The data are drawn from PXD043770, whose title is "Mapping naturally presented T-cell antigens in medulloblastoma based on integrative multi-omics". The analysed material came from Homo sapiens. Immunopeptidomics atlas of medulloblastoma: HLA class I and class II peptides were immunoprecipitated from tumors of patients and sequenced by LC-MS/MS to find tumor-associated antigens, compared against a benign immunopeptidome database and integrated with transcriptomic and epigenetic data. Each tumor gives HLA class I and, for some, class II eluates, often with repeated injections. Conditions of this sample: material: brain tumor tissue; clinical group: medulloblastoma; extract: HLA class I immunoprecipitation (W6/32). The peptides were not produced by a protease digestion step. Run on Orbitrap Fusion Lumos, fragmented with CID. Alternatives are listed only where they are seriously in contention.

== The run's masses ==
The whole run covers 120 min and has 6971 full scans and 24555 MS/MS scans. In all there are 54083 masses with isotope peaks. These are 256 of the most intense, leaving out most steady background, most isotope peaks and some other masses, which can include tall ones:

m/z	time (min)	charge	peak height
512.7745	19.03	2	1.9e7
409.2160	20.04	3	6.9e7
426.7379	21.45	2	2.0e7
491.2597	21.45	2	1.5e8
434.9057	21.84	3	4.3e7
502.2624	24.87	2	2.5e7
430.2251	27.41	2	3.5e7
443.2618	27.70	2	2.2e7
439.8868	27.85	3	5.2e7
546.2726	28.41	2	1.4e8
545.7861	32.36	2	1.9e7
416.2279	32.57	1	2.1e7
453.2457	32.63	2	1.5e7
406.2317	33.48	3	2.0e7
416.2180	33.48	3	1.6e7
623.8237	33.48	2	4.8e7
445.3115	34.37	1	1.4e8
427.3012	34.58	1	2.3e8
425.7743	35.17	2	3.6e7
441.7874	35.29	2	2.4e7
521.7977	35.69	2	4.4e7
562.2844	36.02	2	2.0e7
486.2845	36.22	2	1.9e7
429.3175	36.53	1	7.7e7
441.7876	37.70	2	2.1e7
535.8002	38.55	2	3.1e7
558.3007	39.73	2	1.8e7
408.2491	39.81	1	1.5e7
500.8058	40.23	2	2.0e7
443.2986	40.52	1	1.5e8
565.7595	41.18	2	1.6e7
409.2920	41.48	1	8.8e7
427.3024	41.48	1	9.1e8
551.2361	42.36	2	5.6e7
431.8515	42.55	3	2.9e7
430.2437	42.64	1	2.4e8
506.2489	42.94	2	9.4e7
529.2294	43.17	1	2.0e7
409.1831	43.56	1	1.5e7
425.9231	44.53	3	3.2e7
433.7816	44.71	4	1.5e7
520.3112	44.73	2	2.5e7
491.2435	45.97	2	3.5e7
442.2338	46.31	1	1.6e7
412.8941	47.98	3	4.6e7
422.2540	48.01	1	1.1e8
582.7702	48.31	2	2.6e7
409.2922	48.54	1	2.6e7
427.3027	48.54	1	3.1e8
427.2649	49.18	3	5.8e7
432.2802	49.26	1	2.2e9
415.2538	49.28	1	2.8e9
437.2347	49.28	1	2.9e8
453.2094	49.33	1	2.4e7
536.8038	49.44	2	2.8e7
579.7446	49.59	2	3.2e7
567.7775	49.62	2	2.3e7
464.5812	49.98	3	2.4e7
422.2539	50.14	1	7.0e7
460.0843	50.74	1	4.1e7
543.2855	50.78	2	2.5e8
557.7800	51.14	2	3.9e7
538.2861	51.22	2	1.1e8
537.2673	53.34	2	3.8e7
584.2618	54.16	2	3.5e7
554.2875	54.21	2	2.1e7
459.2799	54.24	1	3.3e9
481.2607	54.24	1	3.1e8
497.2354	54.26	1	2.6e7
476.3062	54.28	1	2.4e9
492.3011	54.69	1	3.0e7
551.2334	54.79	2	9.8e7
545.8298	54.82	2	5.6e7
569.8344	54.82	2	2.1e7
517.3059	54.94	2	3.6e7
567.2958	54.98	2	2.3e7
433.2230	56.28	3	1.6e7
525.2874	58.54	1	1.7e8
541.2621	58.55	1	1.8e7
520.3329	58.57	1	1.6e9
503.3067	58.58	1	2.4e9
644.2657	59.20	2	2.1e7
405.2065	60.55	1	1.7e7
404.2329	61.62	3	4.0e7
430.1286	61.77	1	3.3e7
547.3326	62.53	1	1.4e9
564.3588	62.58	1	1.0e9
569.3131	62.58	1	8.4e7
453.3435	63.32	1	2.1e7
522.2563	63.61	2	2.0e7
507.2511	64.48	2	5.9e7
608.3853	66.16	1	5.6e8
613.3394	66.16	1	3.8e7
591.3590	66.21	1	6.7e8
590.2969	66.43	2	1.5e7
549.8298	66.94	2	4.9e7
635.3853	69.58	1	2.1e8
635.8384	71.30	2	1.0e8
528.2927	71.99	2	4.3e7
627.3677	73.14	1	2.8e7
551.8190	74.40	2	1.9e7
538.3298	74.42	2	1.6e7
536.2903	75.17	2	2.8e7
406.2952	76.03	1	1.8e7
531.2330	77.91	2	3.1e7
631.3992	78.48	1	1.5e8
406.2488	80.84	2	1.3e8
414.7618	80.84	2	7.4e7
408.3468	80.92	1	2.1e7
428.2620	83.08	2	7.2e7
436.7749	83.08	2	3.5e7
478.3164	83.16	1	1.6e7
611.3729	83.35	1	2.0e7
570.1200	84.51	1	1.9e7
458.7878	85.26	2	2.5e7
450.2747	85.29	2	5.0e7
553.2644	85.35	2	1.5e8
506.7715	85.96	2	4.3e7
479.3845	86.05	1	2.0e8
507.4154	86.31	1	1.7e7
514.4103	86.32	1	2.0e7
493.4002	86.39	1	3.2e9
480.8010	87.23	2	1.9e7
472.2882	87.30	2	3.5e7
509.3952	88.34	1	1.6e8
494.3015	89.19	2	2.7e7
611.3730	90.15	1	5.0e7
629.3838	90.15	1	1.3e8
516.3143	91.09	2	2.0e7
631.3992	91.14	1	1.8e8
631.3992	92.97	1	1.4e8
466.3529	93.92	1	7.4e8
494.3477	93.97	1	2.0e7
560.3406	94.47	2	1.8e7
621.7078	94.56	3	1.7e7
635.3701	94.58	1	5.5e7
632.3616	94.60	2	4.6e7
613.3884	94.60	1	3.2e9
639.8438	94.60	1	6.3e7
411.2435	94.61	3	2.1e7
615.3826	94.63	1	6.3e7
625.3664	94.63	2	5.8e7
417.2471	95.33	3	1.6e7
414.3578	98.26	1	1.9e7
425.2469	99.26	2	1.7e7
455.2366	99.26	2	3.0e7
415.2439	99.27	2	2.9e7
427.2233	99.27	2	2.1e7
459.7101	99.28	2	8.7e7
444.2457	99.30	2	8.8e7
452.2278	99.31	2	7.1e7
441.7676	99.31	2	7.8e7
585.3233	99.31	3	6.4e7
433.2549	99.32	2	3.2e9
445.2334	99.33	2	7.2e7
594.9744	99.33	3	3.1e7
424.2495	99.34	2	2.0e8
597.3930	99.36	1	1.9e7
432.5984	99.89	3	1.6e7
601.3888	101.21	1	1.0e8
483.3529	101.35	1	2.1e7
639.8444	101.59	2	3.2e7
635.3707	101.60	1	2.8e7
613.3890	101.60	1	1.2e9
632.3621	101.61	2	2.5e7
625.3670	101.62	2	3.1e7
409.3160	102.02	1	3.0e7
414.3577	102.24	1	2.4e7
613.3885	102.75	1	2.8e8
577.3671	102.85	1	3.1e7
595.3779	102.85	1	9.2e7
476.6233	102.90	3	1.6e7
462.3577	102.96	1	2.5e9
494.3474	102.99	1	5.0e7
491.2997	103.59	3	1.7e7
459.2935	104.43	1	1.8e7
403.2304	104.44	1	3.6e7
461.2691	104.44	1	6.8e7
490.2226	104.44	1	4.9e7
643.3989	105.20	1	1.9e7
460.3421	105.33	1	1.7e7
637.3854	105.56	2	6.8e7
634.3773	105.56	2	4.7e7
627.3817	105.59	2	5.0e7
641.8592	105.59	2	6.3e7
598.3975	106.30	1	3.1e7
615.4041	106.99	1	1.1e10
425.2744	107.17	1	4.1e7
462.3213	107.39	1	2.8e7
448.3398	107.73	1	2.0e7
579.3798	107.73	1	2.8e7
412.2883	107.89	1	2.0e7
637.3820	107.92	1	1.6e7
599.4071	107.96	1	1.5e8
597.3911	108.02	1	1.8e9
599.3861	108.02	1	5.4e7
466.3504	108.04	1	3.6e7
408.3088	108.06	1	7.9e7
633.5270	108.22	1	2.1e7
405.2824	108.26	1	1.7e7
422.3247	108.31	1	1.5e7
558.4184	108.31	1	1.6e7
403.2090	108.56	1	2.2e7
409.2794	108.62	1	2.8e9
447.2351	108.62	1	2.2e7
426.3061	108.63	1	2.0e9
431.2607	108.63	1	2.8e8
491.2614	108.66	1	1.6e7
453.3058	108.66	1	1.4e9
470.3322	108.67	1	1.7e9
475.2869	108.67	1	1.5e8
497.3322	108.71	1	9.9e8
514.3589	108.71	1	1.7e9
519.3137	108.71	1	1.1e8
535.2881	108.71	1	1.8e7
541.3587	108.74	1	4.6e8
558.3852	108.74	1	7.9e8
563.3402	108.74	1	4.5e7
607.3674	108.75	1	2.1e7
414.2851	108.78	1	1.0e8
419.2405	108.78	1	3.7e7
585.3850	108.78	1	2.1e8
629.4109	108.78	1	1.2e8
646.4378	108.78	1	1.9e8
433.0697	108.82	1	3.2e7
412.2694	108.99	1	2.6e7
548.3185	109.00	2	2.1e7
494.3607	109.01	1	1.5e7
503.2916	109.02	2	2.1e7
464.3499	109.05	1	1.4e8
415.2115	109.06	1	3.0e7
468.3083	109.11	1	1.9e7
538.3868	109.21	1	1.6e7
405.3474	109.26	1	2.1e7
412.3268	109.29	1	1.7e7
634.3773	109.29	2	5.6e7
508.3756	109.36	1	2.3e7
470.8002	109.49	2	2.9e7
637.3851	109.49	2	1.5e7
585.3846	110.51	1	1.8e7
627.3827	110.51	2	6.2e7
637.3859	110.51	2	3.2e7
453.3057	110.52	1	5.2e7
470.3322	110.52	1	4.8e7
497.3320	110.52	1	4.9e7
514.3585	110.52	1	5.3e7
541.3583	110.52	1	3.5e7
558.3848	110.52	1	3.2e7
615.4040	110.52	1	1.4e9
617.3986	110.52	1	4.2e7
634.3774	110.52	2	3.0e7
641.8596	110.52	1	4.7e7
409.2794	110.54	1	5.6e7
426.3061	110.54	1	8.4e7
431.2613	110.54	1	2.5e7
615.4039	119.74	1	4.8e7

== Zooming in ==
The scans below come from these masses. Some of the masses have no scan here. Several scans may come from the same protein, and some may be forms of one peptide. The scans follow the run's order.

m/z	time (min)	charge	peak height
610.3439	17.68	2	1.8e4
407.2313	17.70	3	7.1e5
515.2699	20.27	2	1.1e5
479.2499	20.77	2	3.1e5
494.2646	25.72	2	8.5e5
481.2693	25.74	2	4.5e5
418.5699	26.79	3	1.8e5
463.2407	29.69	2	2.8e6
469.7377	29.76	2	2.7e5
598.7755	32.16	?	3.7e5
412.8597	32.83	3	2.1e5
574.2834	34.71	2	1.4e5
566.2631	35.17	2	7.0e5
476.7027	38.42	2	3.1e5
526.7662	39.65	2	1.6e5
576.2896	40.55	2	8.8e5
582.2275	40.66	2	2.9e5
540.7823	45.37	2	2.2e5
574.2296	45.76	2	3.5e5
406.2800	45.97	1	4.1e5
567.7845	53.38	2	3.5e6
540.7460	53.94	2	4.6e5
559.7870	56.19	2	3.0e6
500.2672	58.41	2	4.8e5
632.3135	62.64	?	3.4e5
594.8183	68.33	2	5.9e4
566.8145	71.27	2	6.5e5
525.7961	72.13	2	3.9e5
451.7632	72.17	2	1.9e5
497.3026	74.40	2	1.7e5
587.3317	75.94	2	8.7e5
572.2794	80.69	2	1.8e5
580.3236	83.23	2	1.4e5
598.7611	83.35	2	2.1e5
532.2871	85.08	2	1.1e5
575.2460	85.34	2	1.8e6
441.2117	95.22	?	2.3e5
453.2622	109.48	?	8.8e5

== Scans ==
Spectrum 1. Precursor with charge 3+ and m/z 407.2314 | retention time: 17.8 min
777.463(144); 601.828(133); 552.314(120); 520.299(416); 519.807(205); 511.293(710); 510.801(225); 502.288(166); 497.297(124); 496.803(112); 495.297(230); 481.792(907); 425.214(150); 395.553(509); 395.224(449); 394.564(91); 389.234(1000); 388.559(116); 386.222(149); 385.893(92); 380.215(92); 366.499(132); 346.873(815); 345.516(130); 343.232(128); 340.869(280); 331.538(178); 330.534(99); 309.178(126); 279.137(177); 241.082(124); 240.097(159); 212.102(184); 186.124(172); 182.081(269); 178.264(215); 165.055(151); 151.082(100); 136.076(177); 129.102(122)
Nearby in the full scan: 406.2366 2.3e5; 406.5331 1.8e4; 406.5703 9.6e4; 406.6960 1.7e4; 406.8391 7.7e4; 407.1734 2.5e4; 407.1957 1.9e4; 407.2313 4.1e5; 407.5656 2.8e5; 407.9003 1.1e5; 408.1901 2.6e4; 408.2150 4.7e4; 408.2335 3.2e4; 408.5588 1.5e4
Proposed peptides:
* QEGKPKRTLY	probable
Protein: WD repeat-containing protein 82 (WDR82, Q6UXN9)
Identified fragments: 182.081: y1 | 552.314: y4 | 777.463: y6 | 389.234: y6(2+) | 481.792: y8(2+) | 519.807: b9(2+) | 240.097: b2-H2O | 241.082: b2-NH3 | 425.214: b4-H2O | 510.801: b9-H2O(2+) | 511.293: b9-NH3(2+) | 186.124: int. GK | 136.076: immonium Y

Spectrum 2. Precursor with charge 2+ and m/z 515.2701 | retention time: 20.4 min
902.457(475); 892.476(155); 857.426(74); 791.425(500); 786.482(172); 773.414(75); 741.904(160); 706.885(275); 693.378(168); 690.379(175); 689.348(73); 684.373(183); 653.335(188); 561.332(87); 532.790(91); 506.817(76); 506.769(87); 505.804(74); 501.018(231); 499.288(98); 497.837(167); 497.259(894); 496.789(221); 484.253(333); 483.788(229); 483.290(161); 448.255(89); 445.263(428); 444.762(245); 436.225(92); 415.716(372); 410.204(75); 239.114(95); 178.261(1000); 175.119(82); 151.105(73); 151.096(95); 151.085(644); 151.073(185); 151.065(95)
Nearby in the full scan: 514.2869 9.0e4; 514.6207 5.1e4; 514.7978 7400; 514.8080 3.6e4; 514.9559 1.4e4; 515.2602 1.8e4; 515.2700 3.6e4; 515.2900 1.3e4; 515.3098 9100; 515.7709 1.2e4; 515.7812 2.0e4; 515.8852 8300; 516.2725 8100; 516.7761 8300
Proposed peptides:
* HTTEISVSR	probable
Protein: Dystrobrevin beta (DTNB, O60941)
Identified fragments: 175.119: y1 | 448.255: y4 | 561.332: y5 | 690.379: y6 | 791.425: y7 | 892.476: y8 | 239.114: b2 | 773.414: y7-H2O

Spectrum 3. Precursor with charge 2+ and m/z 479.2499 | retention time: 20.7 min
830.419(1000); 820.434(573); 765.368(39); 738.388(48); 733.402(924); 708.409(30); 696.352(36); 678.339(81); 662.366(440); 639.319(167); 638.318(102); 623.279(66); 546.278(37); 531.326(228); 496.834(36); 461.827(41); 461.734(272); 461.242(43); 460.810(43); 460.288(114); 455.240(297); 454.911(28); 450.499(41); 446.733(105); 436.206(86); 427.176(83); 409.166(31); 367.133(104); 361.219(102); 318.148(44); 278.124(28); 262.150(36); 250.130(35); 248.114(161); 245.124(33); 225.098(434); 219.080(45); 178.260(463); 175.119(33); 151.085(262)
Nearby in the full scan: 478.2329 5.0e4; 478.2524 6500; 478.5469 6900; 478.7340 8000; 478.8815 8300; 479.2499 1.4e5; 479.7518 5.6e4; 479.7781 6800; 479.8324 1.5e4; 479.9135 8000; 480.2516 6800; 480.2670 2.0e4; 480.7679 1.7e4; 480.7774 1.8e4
Proposed peptides:
* HSAMAVVSR	secure
Protein: E3 ubiquitin-protein ligase HECTD1 (HECTD1, Q9ULT8)
Identified fragments: 175.119: y1 | 262.150: y2 | 361.219: y3 | 460.288: y4 | 531.326: y5 | 662.366: y6 | 733.402: y7 | 820.434: y8 | 225.098: b2 | 427.176: b4 | 696.352: b7 | 245.124: y2-NH3 | 278.124: b3-H2O | 409.166: b4-H2O | 678.339: b7-H2O | 765.368: b8-H2O

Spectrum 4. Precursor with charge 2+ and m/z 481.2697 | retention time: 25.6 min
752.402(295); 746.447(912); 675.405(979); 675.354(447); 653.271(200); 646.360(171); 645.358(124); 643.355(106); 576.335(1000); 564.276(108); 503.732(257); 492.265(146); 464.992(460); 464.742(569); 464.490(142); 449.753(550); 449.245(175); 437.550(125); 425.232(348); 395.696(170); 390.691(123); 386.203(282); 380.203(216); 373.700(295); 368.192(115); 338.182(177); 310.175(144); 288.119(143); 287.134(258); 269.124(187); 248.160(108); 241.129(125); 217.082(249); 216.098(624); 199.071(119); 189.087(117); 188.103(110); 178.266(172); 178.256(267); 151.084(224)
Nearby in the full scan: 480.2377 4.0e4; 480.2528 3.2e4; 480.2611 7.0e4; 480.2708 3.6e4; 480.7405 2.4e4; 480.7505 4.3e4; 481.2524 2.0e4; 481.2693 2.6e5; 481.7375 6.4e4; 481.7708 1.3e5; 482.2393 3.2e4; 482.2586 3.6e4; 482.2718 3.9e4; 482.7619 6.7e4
Proposed peptides:
* NTAVSQLTK	secure
Protein: Structural maintenance of chromosomes protein 4 (SMC4, Q9NTJ3)
Identified fragments: 248.160: y2 | 576.335: y5 | 675.405: y6 | 746.447: y7 | 216.098: b2 | 287.134: b3 | 386.203: b4 | 199.071: b2-NH3 | 269.124: b3-H2O | 368.192: b4-H2O | 188.103: a2

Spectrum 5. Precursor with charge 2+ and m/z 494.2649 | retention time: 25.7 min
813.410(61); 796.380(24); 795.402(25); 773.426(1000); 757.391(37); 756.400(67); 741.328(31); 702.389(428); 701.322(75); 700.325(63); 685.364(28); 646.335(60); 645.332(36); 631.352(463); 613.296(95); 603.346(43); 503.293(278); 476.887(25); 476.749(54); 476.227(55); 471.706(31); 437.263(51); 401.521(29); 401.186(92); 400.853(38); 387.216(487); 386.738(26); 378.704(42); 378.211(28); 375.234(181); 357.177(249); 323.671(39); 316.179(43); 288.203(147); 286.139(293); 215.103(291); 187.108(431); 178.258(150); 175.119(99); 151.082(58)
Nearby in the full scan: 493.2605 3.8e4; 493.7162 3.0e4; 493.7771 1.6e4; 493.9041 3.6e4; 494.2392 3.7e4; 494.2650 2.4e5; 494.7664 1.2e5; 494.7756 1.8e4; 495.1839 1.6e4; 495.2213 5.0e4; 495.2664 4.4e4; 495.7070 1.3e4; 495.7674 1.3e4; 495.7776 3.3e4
Proposed peptides:
* DVAAQQSLR	secure
Protein: Leucine-rich repeat-containing protein 41 (LRRC41, Q15345)
Identified fragments: 175.119: y1 | 288.203: y2 | 375.234: y3 | 503.293: y4 | 631.352: y5 | 316.179: y5(2+) | 702.389: y6 | 773.426: y7 | 387.216: y7(2+) | 215.103: b2 | 286.139: b3 | 357.177: b4 | 613.296: b6 | 700.325: b7 | 813.410: b8 | 685.364: y6-NH3 | 756.400: y7-NH3 | 378.211: y7-H2O(2+) | 378.704: y7-NH3(2+) | 795.402: b8-H2O | 796.380: b8-NH3 | 187.108: a2

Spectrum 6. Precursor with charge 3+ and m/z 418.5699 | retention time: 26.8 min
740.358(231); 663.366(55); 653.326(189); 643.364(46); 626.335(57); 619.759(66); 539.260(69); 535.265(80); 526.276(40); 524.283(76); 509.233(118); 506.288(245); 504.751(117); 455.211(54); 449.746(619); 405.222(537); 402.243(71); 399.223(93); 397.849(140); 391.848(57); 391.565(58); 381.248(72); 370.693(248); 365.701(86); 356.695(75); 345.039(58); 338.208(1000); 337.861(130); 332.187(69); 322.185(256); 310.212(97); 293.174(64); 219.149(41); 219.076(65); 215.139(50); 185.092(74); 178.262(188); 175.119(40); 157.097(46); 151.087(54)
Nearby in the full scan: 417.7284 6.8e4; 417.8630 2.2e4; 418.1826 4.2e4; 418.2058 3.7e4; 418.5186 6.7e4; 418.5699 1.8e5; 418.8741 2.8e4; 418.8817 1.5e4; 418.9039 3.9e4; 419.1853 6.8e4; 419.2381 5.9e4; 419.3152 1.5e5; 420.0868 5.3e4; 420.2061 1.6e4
Proposed peptides:
* EIIAPSPQRSR	secure
Protein: Eukaryotic translation initiation factor 2-alpha kinase 3 (EIF2AK3, Q9NZJ5)
Identified fragments: 175.119: y1 | 643.364: y5 | 322.185: y5(2+) | 365.701: y6(2+) | 449.746: y8(2+) | 506.288: y9(2+) | 337.861: y9(3+) | 626.335: y5-NH3 | 356.695: y6-H2O(2+) | 405.222: y7-H2O(2+) | 338.208: b3-H2O | 215.139: a2 | 157.097: int. PS-CO | 185.092: int. PS

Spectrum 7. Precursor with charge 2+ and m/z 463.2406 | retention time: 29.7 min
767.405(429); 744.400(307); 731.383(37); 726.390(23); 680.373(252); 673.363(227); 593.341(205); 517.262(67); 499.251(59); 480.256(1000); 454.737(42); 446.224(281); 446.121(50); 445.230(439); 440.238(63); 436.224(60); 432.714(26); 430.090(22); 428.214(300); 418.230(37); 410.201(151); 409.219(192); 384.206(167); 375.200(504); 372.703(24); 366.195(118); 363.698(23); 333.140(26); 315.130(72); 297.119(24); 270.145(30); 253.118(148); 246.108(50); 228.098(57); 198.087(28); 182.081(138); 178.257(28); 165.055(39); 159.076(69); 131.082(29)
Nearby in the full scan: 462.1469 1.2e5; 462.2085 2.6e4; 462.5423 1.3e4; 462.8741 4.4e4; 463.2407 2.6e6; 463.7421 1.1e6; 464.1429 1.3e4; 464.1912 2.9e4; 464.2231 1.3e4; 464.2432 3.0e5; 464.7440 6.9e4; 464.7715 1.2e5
Proposed peptides:
* SASSLARAY	secure
Protein: E3 ubiquitin-protein ligase UBR5 (UBR5, O95071)
Identified fragments: 182.081: y1 | 253.118: y2 | 409.219: y3 | 480.256: y4 | 593.341: y5 | 680.373: y6 | 767.405: y7 | 384.206: y7(2+) | 159.076: b2 | 246.108: b3 | 333.140: b4 | 446.224: b5 | 517.262: b6 | 673.363: b7 | 744.400: b8 | 372.703: b8(2+) | 375.200: y7-H2O(2+) | 228.098: b3-H2O | 315.130: b4-H2O | 428.214: b5-H2O | 499.251: b6-H2O | 726.390: b8-H2O | 363.698: b8-H2O(2+) | 131.082: a2 | 418.230: a5

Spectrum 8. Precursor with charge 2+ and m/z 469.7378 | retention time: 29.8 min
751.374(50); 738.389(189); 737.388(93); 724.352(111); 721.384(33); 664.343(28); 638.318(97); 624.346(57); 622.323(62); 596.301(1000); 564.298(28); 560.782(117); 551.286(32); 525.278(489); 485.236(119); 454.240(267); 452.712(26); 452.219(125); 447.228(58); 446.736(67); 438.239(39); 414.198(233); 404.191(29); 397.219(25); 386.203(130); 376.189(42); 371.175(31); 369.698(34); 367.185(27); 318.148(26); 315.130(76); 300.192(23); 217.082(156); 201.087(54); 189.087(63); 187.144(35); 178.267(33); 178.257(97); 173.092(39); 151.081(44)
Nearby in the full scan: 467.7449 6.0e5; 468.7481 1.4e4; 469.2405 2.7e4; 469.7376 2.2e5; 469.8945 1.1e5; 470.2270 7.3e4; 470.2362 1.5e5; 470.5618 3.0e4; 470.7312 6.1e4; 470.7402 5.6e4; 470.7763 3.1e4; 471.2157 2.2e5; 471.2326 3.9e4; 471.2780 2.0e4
Proposed peptides:
* AENVAGHQI	secure
Protein: E3 ubiquitin-protein ligase TTC3 (TTC3, P53804)
Identified fragments: 397.219: y3 | 454.240: y4 | 525.278: y5 | 624.346: y6 | 738.389: y7 | 369.698: y7(2+) | 201.087: b2 | 315.130: b3 | 414.198: b4 | 485.236: b5 | 404.191: b8(2+) | 173.092: a2 | 386.203: a4

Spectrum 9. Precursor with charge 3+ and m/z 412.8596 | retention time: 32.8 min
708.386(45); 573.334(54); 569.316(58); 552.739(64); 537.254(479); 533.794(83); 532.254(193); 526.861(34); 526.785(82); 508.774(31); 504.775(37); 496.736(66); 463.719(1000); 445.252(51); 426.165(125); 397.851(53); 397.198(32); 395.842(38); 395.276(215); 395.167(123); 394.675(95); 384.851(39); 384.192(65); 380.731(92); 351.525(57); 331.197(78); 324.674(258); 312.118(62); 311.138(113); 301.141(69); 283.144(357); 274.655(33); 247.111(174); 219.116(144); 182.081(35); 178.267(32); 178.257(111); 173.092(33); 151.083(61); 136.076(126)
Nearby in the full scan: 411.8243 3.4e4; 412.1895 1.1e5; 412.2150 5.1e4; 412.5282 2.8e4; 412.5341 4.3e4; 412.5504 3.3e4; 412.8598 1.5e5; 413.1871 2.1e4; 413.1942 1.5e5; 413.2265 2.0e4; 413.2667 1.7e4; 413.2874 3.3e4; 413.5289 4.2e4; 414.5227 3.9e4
Proposed peptides:
* YFDTRSERY	secure
Protein: Microtubule-associated serine/threonine-protein kinase 3 (MAST3, O60307) (or a close relative)
Identified fragments: 182.081: y1 | 463.719: y7(2+) | 537.254: y8(2+) | 311.138: b2 | 426.165: b3 | 397.198: y6-H2O(2+) | 283.144: a2 | 136.076: immonium Y

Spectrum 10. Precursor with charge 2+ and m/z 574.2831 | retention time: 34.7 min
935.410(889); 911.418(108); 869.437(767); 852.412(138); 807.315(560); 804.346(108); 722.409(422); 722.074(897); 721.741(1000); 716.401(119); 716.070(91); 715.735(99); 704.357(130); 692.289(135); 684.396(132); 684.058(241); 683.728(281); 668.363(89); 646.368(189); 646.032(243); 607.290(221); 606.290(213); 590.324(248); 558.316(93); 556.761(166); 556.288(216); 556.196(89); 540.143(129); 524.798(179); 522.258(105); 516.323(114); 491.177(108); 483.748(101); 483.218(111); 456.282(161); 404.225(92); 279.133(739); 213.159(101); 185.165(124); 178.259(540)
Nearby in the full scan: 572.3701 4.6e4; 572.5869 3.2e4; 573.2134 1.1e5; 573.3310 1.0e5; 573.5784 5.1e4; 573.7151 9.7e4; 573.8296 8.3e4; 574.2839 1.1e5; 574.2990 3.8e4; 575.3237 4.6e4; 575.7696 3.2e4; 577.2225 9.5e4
Proposed peptides:
* VLKDPDSNPY	secure
Protein: RNA-binding protein FXR1 (FXR1, P51114) (or a close relative)
Identified fragments: 279.133: y2 | 692.289: y6 | 807.315: y7 | 935.410: y8 | 213.159: b2 | 456.282: b4 | 668.363: b6 | 869.437: b8 | 483.748: b9(2+) | 852.412: b8-NH3 | 185.165: a2

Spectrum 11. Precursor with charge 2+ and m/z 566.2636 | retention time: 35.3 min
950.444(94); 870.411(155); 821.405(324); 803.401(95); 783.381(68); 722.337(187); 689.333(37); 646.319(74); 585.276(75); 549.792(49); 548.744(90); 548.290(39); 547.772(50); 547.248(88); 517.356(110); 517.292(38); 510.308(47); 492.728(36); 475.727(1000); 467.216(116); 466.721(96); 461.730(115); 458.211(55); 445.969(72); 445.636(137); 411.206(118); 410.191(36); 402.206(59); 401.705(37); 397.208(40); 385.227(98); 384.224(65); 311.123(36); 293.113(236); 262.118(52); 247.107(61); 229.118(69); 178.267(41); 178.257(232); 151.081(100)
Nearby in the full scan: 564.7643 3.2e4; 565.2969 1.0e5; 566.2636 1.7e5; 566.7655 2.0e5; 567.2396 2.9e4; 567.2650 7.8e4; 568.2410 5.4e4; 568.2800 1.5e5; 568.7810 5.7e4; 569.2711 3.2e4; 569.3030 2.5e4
Proposed peptides:
* FNSHVHVEY	secure
Protein: Arf-GAP with SH3 domain, ANK repeat and PH domain-containing protein 2 (ASAP2, O43150)
Identified fragments: 311.123: y2 | 410.191: y3 | 547.248: y4 | 646.319: y5 | 783.381: y6 | 870.411: y7 | 492.728: y8(2+) | 262.118: b2 | 585.276: b5 | 722.337: b6 | 821.405: b7 | 411.206: b7(2+) | 950.444: b8 | 475.727: b8(2+) | 293.113: y2-H2O | 803.401: b7-H2O | 466.721: b8-H2O(2+) | 467.216: b8-NH3(2+) | 229.118: int. VE

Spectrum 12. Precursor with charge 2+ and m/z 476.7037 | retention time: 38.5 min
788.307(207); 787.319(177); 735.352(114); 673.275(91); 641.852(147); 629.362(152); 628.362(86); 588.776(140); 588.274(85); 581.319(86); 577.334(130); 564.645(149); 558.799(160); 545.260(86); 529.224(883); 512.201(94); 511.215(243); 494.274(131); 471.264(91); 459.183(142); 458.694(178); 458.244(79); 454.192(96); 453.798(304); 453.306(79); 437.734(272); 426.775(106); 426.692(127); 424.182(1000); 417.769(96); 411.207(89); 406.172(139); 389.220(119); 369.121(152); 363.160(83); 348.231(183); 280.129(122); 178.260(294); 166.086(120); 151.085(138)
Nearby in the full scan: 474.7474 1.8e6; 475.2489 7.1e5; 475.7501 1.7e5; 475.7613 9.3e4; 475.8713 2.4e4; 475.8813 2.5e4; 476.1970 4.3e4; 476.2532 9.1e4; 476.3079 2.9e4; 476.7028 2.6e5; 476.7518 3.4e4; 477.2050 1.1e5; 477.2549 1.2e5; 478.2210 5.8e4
Proposed peptides:
* EENGVGSNF	probable
Protein: Dedicator of cytokinesis protein 8 (DOCK8, Q8NF50)
Identified fragments: 166.086: y1 | 280.129: y2 | 424.182: y4 | 529.224: b5 | 673.275: b7 | 787.319: b8 | 406.172: y4-H2O | 511.215: b5-H2O | 512.201: b5-NH3

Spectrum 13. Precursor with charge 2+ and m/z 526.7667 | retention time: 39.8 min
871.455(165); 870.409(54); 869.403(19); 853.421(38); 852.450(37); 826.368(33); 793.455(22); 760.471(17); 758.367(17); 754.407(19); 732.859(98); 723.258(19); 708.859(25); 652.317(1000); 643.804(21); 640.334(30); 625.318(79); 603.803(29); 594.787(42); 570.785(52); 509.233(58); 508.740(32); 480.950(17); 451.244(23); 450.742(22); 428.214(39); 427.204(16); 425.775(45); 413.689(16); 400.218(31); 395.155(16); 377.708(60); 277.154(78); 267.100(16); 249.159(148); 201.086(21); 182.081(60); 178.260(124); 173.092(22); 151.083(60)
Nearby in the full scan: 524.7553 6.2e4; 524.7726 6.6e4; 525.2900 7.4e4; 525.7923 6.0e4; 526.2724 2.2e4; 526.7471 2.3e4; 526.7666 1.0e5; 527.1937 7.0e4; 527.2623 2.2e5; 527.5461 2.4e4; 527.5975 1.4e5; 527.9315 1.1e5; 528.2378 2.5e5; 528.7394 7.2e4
Proposed peptides:
* AENISKDLY	secure
Protein: A-kinase-interacting protein 1 (AKIP1, Q9NQ31)
Identified fragments: 182.081: y1 | 625.318: y5 | 852.450: y7 | 201.086: b2 | 428.214: b4 | 758.367: b7 | 871.455: b8 | 277.154: y2-H2O | 173.092: a2 | 400.218: a4

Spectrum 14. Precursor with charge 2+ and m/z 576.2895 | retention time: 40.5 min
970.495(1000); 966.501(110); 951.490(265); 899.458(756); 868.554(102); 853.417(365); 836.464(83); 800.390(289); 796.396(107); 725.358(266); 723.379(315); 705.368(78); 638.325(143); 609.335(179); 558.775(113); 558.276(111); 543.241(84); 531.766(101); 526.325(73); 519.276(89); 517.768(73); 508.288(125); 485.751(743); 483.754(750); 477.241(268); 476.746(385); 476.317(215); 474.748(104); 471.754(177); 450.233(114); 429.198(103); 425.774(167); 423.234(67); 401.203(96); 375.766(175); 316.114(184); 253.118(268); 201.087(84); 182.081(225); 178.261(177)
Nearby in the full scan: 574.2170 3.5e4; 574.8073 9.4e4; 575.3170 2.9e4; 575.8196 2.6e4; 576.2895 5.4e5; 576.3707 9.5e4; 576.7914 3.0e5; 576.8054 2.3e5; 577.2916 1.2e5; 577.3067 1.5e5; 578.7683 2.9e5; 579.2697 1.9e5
Proposed peptides:
* AEDLNTRVAY	secure
Protein: Transmembrane emp24 domain-containing protein 7 (TMED7, Q9Y3B3)
Identified fragments: 182.081: y1 | 253.118: y2 | 508.288: y4 | 609.335: y5 | 723.379: y6 | 836.464: y7 | 951.490: y8 | 201.087: b2 | 316.114: b3 | 429.198: b4 | 543.241: b5 | 800.390: b7 | 899.458: b8 | 450.233: b8(2+) | 970.495: b9 | 485.751: b9(2+) | 705.368: y6-H2O | 531.766: y9-H2O(2+) | 476.746: b9-H2O(2+) | 477.241: b9-NH3(2+) | 401.203: a4

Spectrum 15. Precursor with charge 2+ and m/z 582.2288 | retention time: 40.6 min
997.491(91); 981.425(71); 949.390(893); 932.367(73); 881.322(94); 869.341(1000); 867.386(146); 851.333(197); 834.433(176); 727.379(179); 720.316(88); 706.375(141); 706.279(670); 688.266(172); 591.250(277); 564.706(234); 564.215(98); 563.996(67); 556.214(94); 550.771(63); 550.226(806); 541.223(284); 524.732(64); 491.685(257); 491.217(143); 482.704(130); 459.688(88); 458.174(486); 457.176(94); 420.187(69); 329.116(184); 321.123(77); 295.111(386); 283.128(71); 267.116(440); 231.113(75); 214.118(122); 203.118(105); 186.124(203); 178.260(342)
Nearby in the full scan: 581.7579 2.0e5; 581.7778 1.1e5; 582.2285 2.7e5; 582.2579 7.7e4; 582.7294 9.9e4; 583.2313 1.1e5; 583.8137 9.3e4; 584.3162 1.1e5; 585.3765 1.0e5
Proposed peptides:
* M(+15.99)FYDGNHTY	secure
Protein: Disintegrin and metalloproteinase domain-containing protein 22 (ADAM22, Q9P0K1)
Identified fragments: 283.128: y2 | 420.187: y3 | 591.250: y5 | 706.279: y6 | 869.341: y7 | 295.111: b2 | 458.174: b3 | 881.322: b7 | 491.685: b8(2+) | 688.266: y6-H2O | 851.333: y7-H2O | 231.113: b2-CH4SO | 267.116: a2 | 550.226: parent-CH4SO(2+)

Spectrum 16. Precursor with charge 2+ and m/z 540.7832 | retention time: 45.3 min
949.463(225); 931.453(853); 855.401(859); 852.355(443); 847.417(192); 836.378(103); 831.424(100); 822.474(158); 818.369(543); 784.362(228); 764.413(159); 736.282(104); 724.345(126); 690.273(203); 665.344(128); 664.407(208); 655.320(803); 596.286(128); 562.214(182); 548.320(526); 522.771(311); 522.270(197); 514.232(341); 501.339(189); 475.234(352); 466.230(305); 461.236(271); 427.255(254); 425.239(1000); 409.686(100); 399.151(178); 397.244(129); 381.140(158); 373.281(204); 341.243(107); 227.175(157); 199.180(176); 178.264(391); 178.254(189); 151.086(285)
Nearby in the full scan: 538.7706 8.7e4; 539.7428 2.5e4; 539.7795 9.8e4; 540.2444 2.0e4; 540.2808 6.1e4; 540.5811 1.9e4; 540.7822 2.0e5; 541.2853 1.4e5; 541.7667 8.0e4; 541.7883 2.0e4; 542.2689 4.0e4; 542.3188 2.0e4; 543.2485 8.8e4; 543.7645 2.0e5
Proposed peptides:
* EEGTYQKLL	secure
Protein: Ganglioside-induced differentiation-associated protein 2 (GDAP2, Q9NXN4)
Identified fragments: 373.281: y3 | 501.339: y4 | 664.407: y5 | 822.474: y7 | 836.378: b7 | 949.463: b8 | 475.234: b8(2+) | 399.151: b4-H2O | 562.214: b5-H2O | 690.273: b6-H2O | 818.369: b7-H2O | 409.686: b7-H2O(2+) | 931.453: b8-H2O | 466.230: b8-H2O(2+)
Another precursor seems to contribute: IIAEPGRYY, charge 2, m/z 541.29; its peaks: 227.175: b2 | 427.255: b4 | 655.320: y5 | 784.362: y6 | 855.401: y7

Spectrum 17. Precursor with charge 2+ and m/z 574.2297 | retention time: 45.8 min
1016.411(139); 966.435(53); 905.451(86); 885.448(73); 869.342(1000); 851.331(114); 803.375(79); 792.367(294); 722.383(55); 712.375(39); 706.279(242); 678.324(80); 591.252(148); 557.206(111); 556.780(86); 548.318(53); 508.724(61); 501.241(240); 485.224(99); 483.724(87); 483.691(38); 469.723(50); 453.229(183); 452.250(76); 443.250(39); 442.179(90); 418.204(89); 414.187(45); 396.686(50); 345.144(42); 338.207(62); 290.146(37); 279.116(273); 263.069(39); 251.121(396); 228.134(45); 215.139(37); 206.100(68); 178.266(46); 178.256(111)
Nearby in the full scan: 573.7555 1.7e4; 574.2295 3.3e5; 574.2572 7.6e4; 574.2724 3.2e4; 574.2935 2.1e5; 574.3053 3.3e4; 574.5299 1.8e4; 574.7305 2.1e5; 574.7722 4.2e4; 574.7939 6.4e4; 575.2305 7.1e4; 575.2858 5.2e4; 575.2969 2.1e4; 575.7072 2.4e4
Relative to scan 15, the neutral mass is about 16.00 Da lighter. The peaks in common include scan 15's y5, y6 and y7. Shifted by that mass, divided by the ion's charge: scan 15's b2 to 279.116, b3 to 442.179, b8(2+) to 483.691.
Proposed peptides:
* MFYDGNHTY	secure
Protein: Disintegrin and metalloproteinase domain-containing protein 22 (ADAM22, Q9P0K1)
Identified fragments: 591.252: y5 | 706.279: y6 | 869.342: y7 | 1016.411: y8 | 279.116: b2 | 442.179: b3 | 557.206: b4 | 483.691: b8(2+) | 851.331: y7-H2O | 251.121: a2 | 414.187: a3
Another precursor seems to contribute: EIINIM(+15.99)QDR, charge 2, m/z 574.29; its peaks: 290.146: y2 | 418.204: y3 | 678.324: y5 | 792.367: y6 | 905.451: y7

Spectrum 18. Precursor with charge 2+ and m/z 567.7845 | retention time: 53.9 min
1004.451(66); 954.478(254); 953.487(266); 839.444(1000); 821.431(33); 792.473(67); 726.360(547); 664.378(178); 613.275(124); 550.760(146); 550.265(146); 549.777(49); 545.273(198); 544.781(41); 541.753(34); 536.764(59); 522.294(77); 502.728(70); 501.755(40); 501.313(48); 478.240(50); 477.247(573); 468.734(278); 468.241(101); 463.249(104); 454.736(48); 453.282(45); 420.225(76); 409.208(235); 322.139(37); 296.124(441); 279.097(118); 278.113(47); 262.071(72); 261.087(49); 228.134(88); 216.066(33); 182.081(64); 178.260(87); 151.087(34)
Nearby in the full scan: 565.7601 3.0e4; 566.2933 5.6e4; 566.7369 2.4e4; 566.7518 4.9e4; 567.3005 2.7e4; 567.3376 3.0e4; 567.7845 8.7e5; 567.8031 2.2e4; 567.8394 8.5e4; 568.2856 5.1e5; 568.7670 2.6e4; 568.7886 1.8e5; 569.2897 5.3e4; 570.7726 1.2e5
Proposed peptides:
* M(+15.99)THNLLLNY	secure
Protein: Histone deacetylase 2 (HDAC2, Q92769) (or a close relative)
Identified fragments: 182.081: y1 | 296.124: y2 | 409.208: y3 | 522.294: y4 | 613.275: b5 | 726.360: b6 | 839.444: b7 | 420.225: b7(2+) | 953.487: b8 | 477.247: b8(2+) | 278.113: y2-H2O | 279.097: y2-NH3 | 821.431: b7-H2O | 468.241: b8-H2O(2+) | 468.734: b8-NH3(2+) | 228.134: int. NL

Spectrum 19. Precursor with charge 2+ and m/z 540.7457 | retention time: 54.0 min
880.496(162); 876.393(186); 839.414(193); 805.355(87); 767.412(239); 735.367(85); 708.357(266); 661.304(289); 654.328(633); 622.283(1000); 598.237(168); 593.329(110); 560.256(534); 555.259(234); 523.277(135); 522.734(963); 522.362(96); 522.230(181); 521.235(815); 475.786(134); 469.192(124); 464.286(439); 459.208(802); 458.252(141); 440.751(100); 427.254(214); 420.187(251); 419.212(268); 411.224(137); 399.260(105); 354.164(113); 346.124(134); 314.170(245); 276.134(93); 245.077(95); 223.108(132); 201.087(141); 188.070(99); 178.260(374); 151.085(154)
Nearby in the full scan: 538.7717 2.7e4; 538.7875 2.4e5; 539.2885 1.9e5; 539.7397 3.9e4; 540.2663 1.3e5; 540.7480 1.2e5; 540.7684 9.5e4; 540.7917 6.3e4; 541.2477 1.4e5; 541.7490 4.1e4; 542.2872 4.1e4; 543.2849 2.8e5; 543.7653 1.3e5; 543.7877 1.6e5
Proposed peptides:
* SEEITTGSAW	secure
Protein: Astrocytic phosphoprotein PEA-15 (PEA15, Q15121)
Identified fragments: 276.134: y2 | 420.187: y4 | 521.235: y5 | 622.283: y6 | 735.367: y7 | 346.124: b3 | 459.208: b4 | 560.256: b5 | 661.304: b6 | 805.355: b8 | 876.393: b9

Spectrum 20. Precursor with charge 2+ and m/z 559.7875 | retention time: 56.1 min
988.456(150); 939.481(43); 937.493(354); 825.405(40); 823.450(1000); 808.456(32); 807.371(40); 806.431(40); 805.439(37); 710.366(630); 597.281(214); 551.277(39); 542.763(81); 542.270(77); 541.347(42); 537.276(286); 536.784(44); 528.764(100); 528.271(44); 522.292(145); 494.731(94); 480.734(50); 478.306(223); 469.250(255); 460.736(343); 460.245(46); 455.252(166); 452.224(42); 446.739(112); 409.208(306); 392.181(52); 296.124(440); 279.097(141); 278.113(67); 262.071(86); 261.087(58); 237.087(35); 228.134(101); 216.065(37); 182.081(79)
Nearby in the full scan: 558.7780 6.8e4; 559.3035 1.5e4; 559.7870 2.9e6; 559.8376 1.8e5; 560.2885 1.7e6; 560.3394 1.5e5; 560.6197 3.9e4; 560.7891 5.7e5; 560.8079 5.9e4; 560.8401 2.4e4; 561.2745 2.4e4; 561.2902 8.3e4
Relative to scan 18, this peptide measures about 15.99 Da lighter. The peaks in common include scan 18's y1, y2, y3 and y4. Shifted by that mass, divided by the ion's charge: scan 18's b5 to 597.281, b6 to 710.366, b7 to 823.450, b8 to 937.493, b8(2+) to 469.250.
Proposed peptides:
* MTHNLLLNY	secure
Protein: Histone deacetylase 2 (HDAC2, Q92769) (or a close relative)
Identified fragments: 182.081: y1 | 296.124: y2 | 409.208: y3 | 522.292: y4 | 597.281: b5 | 710.366: b6 | 823.450: b7 | 937.493: b8 | 469.250: b8(2+) | 278.113: y2-H2O | 279.097: y2-NH3 | 392.181: y3-NH3 | 805.439: b7-H2O | 460.245: b8-H2O(2+) | 460.736: b8-NH3(2+) | 551.277: parent-NH3(2+) | 228.134: int. NL

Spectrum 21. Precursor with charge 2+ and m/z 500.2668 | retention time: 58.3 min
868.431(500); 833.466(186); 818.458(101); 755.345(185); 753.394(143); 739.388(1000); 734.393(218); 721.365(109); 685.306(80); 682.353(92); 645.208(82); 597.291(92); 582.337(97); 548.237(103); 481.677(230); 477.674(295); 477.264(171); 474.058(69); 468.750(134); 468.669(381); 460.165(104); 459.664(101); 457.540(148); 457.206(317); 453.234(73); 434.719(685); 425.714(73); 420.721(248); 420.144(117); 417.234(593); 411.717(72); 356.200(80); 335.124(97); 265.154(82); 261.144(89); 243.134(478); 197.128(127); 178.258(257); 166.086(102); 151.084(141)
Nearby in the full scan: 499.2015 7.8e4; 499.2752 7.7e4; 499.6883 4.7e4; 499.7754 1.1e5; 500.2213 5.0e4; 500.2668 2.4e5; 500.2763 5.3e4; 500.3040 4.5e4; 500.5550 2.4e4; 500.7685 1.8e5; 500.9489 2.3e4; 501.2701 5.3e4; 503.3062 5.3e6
Proposed peptides:
* FGINHGIEL	probable
Protein: Protein-L-isoaspartate O-methyltransferase domain-containing protein 1 (PCMTD1, Q96MG8)
Identified fragments: 261.144: y2 | 682.353: y6 | 739.388: b7 | 868.431: b8 | 434.719: b8(2+) | 243.134: y2-H2O | 425.714: b8-H2O(2+)

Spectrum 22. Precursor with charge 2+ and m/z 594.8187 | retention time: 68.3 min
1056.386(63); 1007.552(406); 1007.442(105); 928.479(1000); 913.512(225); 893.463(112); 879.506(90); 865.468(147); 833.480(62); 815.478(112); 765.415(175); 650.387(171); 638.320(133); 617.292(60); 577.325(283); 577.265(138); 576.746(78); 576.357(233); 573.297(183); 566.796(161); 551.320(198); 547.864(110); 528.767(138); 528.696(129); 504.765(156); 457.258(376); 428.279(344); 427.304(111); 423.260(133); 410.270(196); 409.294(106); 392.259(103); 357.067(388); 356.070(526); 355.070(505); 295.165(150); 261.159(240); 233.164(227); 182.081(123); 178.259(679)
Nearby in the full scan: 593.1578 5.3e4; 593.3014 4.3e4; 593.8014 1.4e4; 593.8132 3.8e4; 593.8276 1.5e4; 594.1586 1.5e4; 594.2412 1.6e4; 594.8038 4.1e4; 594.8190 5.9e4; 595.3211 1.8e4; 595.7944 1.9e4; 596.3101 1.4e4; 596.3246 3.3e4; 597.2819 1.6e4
Proposed peptides:
* LFYDVKLQY	secure
Protein: Kinesin-like protein KIF13B (KIF13B, Q9NQT8)
Identified fragments: 182.081: y1 | 551.320: y4 | 650.387: y5 | 765.415: y6 | 928.479: y7 | 261.159: b2 | 638.320: b5 | 879.506: b7 | 1007.552: b8 | 233.164: a2

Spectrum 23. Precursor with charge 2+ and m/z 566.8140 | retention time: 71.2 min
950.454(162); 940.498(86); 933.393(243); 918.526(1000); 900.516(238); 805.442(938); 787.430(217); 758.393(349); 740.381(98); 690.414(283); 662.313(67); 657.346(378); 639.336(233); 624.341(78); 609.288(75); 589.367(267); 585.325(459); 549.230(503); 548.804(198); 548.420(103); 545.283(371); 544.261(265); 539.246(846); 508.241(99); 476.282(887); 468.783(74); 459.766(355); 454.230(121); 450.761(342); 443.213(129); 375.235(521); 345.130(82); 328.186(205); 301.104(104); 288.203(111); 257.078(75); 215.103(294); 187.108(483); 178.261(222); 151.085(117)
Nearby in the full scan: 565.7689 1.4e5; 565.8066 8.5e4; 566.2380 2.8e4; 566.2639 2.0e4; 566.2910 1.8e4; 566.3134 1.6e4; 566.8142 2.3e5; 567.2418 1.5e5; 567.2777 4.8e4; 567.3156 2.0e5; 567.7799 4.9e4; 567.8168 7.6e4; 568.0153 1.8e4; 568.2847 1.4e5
Proposed peptides:
* DVIDTLTSLR	secure
Protein: Retrotransposon Gag-like protein 6 (RTL6, Q6ICC9)
Identified fragments: 288.203: y2 | 375.235: y3 | 476.282: y4 | 589.367: y5 | 690.414: y6 | 805.442: y7 | 918.526: y8 | 459.766: y8(2+) | 215.103: b2 | 328.186: b3 | 443.213: b4 | 544.261: b5 | 657.346: b6 | 758.393: b7 | 787.430: y7-H2O | 900.516: y8-H2O | 450.761: y8-H2O(2+) | 639.336: b6-H2O | 740.381: b7-H2O | 940.498: b9-H2O | 187.108: a2

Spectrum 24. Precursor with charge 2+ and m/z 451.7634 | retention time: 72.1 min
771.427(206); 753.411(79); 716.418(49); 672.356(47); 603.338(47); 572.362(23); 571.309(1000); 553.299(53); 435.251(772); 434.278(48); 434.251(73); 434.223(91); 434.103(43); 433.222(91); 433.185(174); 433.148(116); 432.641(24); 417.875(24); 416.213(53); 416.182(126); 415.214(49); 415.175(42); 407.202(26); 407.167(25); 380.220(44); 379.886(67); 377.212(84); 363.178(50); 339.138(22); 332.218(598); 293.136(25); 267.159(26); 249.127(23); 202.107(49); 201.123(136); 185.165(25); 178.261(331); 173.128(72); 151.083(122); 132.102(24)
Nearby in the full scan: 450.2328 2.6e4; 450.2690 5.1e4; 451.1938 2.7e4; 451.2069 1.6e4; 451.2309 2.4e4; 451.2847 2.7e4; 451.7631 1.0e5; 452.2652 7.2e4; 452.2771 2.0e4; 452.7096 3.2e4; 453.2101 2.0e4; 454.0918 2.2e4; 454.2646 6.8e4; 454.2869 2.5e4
Proposed peptides:
* SVIDGVTVL	secure
Protein: Phosphoacetylglucosamine mutase (PGM3, O95394)
Identified fragments: 132.102: y1 | 332.218: y3 | 603.338: y6 | 716.418: y7 | 415.214: b4 | 571.309: b6 | 672.356: b7 | 771.427: b8 | 553.299: b6-H2O | 753.411: b8-H2O | 173.128: int. VT-CO | 201.123: int. VT

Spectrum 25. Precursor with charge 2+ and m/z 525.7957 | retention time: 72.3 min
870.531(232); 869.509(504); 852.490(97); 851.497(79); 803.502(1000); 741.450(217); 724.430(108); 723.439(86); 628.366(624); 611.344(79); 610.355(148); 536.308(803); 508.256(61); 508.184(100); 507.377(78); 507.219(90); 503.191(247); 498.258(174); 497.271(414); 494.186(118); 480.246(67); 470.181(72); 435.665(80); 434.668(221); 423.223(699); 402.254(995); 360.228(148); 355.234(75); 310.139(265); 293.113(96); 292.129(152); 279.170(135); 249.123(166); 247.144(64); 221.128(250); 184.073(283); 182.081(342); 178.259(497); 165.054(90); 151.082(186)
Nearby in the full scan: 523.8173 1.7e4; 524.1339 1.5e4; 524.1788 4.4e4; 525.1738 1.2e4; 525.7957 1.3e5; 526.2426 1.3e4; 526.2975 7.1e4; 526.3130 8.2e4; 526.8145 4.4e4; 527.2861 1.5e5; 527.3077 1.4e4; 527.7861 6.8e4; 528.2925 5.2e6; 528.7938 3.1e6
Proposed peptides:
* TISNVLLQY	probable
Protein: Protein unc-13 homolog A (UNC13A, Q9UPW8)
Identified fragments: 182.081: y1 | 310.139: y2 | 423.223: y3 | 536.308: y4 | 628.366: b6 | 741.450: b7 | 869.509: b8 | 292.129: y2-H2O | 293.113: y2-NH3 | 497.271: b5-H2O | 498.258: b5-NH3 | 610.355: b6-H2O | 611.344: b6-NH3 | 723.439: b7-H2O | 724.430: b7-NH3 | 851.497: b8-H2O | 852.490: b8-NH3 | 355.234: int. LLQ

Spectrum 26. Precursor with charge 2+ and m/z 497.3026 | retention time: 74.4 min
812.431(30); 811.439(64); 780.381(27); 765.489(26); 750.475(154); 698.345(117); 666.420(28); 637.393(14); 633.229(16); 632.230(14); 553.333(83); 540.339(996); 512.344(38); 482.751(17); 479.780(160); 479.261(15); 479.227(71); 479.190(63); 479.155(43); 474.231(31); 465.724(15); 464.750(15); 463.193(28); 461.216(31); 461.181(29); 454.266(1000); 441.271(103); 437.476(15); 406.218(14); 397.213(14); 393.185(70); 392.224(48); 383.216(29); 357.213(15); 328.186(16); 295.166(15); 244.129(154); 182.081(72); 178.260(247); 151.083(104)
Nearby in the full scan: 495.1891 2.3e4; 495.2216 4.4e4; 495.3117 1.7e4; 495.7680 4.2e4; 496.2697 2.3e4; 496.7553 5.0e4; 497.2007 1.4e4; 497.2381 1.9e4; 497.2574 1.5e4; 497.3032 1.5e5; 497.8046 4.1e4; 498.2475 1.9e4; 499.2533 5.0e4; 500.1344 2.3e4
Proposed peptides:
* VEVLVPLPQ	uncertain
* VEVIVPLPQ	uncertain
Leucine and isoleucine cannot be told apart here.
Protein: Endophilin-A2 (SH3GL1, Q99961) (or a close relative)
Identified fragments, assuming the first: 244.129: y2 | 357.213: y3 | 454.266: y4 | 553.333: y5 | 666.420: y6 | 765.489: y7 | 328.186: b3 | 441.271: b4 | 540.339: b5 | 637.393: b6 | 750.475: b7 | 512.344: a5

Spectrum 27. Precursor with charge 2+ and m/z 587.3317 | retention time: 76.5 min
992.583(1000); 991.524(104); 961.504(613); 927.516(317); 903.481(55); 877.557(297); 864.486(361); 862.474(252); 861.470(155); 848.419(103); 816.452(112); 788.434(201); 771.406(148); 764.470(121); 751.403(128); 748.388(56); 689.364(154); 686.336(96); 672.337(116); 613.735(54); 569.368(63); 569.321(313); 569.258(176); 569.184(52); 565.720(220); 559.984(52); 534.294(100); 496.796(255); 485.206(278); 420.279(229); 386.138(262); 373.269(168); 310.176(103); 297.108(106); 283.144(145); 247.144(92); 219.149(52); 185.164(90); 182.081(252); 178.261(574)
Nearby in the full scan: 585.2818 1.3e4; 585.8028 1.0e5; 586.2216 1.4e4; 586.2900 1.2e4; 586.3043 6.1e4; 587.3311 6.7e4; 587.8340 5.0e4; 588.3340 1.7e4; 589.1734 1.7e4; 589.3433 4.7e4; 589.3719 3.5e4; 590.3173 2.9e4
Proposed peptides:
* VFLKYILDY	secure
Protein: Small subunit processome component 20 homolog (UTP20, O75691)
Identified fragments: 182.081: y1 | 297.108: y2 | 686.336: y5 | 927.516: y7 | 247.144: b2 | 764.470: b6 | 877.557: b7 | 992.583: b8 | 496.796: b8(2+) | 219.149: a2
Another precursor seems to contribute: VIIDFYLKY, charge 2, m/z 587.33; its peaks: 310.176: y2 | 751.403: b6 | 848.419: y6 | 864.486: b7 | 961.504: y7

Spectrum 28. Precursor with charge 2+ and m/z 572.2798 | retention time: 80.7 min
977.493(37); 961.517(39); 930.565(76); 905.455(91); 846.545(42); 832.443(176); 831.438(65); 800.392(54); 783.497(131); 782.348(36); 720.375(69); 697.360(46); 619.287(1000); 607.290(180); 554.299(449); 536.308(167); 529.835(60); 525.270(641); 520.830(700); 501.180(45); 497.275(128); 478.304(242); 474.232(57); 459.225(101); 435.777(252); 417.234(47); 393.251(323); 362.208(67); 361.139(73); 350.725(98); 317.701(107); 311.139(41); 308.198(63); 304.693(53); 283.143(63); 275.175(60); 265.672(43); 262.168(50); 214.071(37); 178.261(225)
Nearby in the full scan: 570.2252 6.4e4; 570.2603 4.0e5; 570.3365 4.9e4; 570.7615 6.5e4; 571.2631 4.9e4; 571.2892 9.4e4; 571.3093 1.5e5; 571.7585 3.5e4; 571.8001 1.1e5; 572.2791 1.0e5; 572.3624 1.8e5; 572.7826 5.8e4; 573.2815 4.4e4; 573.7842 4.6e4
Proposed peptides:
* VYVYPPWGY	probable
Protein: Sodium- and chloride-dependent betaine transporter (SLC6A12, P48065)
Identified fragments: 619.287: y5 | 782.348: y6 | 362.208: b3 | 525.270: b4 | 905.455: b7 | 497.275: a4

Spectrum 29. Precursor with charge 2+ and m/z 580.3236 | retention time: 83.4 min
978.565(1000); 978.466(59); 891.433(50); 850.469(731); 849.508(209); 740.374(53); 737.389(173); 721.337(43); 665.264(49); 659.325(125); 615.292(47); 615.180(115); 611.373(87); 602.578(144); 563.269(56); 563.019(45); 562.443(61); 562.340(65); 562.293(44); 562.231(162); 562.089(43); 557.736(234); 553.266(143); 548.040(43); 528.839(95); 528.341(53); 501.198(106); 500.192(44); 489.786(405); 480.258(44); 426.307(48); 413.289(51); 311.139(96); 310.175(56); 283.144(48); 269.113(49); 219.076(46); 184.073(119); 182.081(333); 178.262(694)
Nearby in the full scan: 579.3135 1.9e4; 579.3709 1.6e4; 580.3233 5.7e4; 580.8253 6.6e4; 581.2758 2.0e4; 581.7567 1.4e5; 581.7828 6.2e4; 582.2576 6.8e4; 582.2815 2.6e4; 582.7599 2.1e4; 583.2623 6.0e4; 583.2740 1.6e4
Proposed peptides:
* YFLEALLKY	secure
Protein: Ral GTPase-activating protein subunit alpha-1 (RALGAPA1, Q6GYQ0)
Identified fragments: 182.081: y1 | 310.175: y2 | 849.508: y7 | 311.139: b2 | 553.266: b4 | 737.389: b6 | 850.469: b7 | 978.565: b8 | 489.786: b8(2+) | 283.144: a2 | 426.307: int. ALLK

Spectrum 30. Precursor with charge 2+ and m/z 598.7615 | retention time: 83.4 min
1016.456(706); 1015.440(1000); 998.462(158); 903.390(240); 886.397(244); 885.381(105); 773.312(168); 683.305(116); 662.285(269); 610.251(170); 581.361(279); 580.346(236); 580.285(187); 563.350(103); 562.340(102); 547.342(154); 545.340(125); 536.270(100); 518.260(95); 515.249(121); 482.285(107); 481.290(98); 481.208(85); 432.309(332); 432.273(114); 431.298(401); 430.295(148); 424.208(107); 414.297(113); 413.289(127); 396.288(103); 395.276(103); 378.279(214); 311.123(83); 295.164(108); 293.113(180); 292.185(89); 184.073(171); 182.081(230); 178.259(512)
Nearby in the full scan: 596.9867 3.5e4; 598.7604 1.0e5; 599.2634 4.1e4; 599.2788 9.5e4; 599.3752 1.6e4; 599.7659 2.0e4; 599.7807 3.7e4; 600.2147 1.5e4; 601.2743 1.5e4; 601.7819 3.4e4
Proposed peptides:
* FFGEEYLEY	secure
Protein: Protein-S-isoprenylcysteine O-methyltransferase (ICMT, O60725)
Identified fragments: 182.081: y1 | 311.123: y2 | 424.208: y3 | 481.208: b4 | 610.251: b5 | 773.312: b6 | 886.397: b7 | 1015.440: b8 | 293.113: y2-H2O
Another precursor seems to contribute: SFTSIM(+15.99)GYLY, charge 2, m/z 599.28; its peaks: 295.164: y2 | 515.249: y4 | 536.270: b5 | 662.285: y5 | 683.305: b6 | 903.390: b8

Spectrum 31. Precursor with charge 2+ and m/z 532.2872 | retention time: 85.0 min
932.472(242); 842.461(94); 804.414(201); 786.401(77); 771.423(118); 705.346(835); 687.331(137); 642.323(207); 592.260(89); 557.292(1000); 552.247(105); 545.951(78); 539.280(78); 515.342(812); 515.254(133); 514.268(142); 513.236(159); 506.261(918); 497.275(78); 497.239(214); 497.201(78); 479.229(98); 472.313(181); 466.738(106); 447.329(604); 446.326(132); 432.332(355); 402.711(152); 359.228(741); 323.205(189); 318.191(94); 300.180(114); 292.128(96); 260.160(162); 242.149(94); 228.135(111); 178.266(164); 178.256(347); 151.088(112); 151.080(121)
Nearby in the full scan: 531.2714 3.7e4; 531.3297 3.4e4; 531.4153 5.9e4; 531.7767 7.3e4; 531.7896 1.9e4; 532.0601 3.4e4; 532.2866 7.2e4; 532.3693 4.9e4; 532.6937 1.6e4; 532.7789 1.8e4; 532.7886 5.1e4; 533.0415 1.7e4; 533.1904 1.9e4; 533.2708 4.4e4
Proposed peptides:
* EEVSFIVQL	secure
Protein: Microtubule-associated serine/threonine-protein kinase 3 (MAST3, O60307)
Identified fragments: 260.160: y2 | 359.228: y3 | 472.313: y4 | 592.260: b5 | 705.346: b6 | 804.414: b7 | 932.472: b8 | 242.149: y2-H2O | 687.331: b6-H2O | 786.401: b7-H2O

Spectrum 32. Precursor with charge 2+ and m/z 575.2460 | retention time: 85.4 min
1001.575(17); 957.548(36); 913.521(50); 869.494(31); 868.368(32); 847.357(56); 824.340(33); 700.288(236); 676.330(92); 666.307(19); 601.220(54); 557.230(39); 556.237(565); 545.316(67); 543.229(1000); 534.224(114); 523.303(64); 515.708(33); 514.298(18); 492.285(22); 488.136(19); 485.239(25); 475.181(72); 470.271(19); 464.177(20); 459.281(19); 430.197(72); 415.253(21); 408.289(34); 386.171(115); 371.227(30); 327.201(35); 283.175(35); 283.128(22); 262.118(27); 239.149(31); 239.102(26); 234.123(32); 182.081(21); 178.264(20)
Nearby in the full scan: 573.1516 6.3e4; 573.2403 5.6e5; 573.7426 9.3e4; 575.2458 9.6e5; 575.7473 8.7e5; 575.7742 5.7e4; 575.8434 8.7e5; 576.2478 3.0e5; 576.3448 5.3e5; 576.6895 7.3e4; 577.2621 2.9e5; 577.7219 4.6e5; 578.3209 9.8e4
Proposed peptides:
* NFFPEAFDY	probable
Protein: Smoothelin (SMTN, P53814)
Identified fragments: 182.081: y1 | 262.118: b2 | 234.123: a2

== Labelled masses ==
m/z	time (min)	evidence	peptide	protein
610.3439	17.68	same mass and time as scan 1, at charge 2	QEGKPKRTLY	WDR82
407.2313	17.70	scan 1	QEGKPKRTLY	WDR82
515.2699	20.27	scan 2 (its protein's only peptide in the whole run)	HTTEISVSR	DTNB (rests on one peptide)
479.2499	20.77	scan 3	HSAMAVVSR	HECTD1
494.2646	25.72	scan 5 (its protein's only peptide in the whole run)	DVAAQQSLR	LRRC41 (rests on one peptide)
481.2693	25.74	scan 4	NTAVSQLTK	SMC4
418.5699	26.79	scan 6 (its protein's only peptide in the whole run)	EIIAPSPQRSR	EIF2AK3 (rests on one peptide)
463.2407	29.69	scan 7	SASSLARAY	UBR5
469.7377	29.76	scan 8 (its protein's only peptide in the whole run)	AENVAGHQI	TTC3 (rests on one peptide)
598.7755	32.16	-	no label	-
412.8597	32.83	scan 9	YFDTRSERY	MAST3 (or a close relative)
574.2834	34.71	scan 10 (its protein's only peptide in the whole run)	VLKDPDSNPY	FXR1 (or a close relative) (rests on one peptide)
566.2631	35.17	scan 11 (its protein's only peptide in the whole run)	FNSHVHVEY	ASAP2 (rests on one peptide)
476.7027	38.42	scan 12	EENGVGSNF	DOCK8
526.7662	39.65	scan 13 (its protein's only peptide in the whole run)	AENISKDLY	AKIP1 (rests on one peptide)
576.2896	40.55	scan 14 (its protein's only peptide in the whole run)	AEDLNTRVAY	TMED7 (rests on one peptide)
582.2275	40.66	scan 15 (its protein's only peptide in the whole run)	M(+15.99)FYDGNHTY	ADAM22 (rests on one peptide)
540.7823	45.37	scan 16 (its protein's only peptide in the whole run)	EEGTYQKLL	GDAP2 (rests on one peptide)
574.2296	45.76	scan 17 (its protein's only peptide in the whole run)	MFYDGNHTY	ADAM22 (rests on one peptide)
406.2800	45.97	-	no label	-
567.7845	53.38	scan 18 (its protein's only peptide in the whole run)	M(+15.99)THNLLLNY	HDAC2 (or a close relative) (rests on one peptide)
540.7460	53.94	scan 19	SEEITTGSAW	PEA15
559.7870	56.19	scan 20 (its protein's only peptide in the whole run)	MTHNLLLNY	HDAC2 (or a close relative) (rests on one peptide)
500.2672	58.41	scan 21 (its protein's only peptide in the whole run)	FGINHGIEL	PCMTD1 (rests on one peptide)
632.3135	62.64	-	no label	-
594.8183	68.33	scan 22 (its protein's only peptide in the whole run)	LFYDVKLQY	KIF13B (rests on one peptide)
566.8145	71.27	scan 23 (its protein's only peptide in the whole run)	DVIDTLTSLR	RTL6 (rests on one peptide)
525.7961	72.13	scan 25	TISNVLLQY	UNC13A
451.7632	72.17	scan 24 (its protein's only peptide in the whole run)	SVIDGVTVL	PGM3 (rests on one peptide)
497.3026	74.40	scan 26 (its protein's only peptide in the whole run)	VEVLVPLPQ (I or L uncertain)	SH3GL1 (or a close relative) (rests on one peptide)
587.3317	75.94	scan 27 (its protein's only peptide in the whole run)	VFLKYILDY	UTP20 (rests on one peptide)
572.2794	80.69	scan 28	VYVYPPWGY	SLC6A12
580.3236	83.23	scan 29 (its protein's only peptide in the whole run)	YFLEALLKY	RALGAPA1 (rests on one peptide)
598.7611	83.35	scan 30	FFGEEYLEY	ICMT
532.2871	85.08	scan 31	EEVSFIVQL	MAST3
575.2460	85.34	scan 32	NFFPEAFDY	SMTN
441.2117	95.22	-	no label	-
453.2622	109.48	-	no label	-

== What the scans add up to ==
- Scans 9 and 31: 2 peptides of Microtubule-associated serine/threonine-protein kinase 3 (MAST3, O60307). These scans cover residues 260-268 and 667-675 of its 1309 residues. 1 of the peptides could also come from a close relative.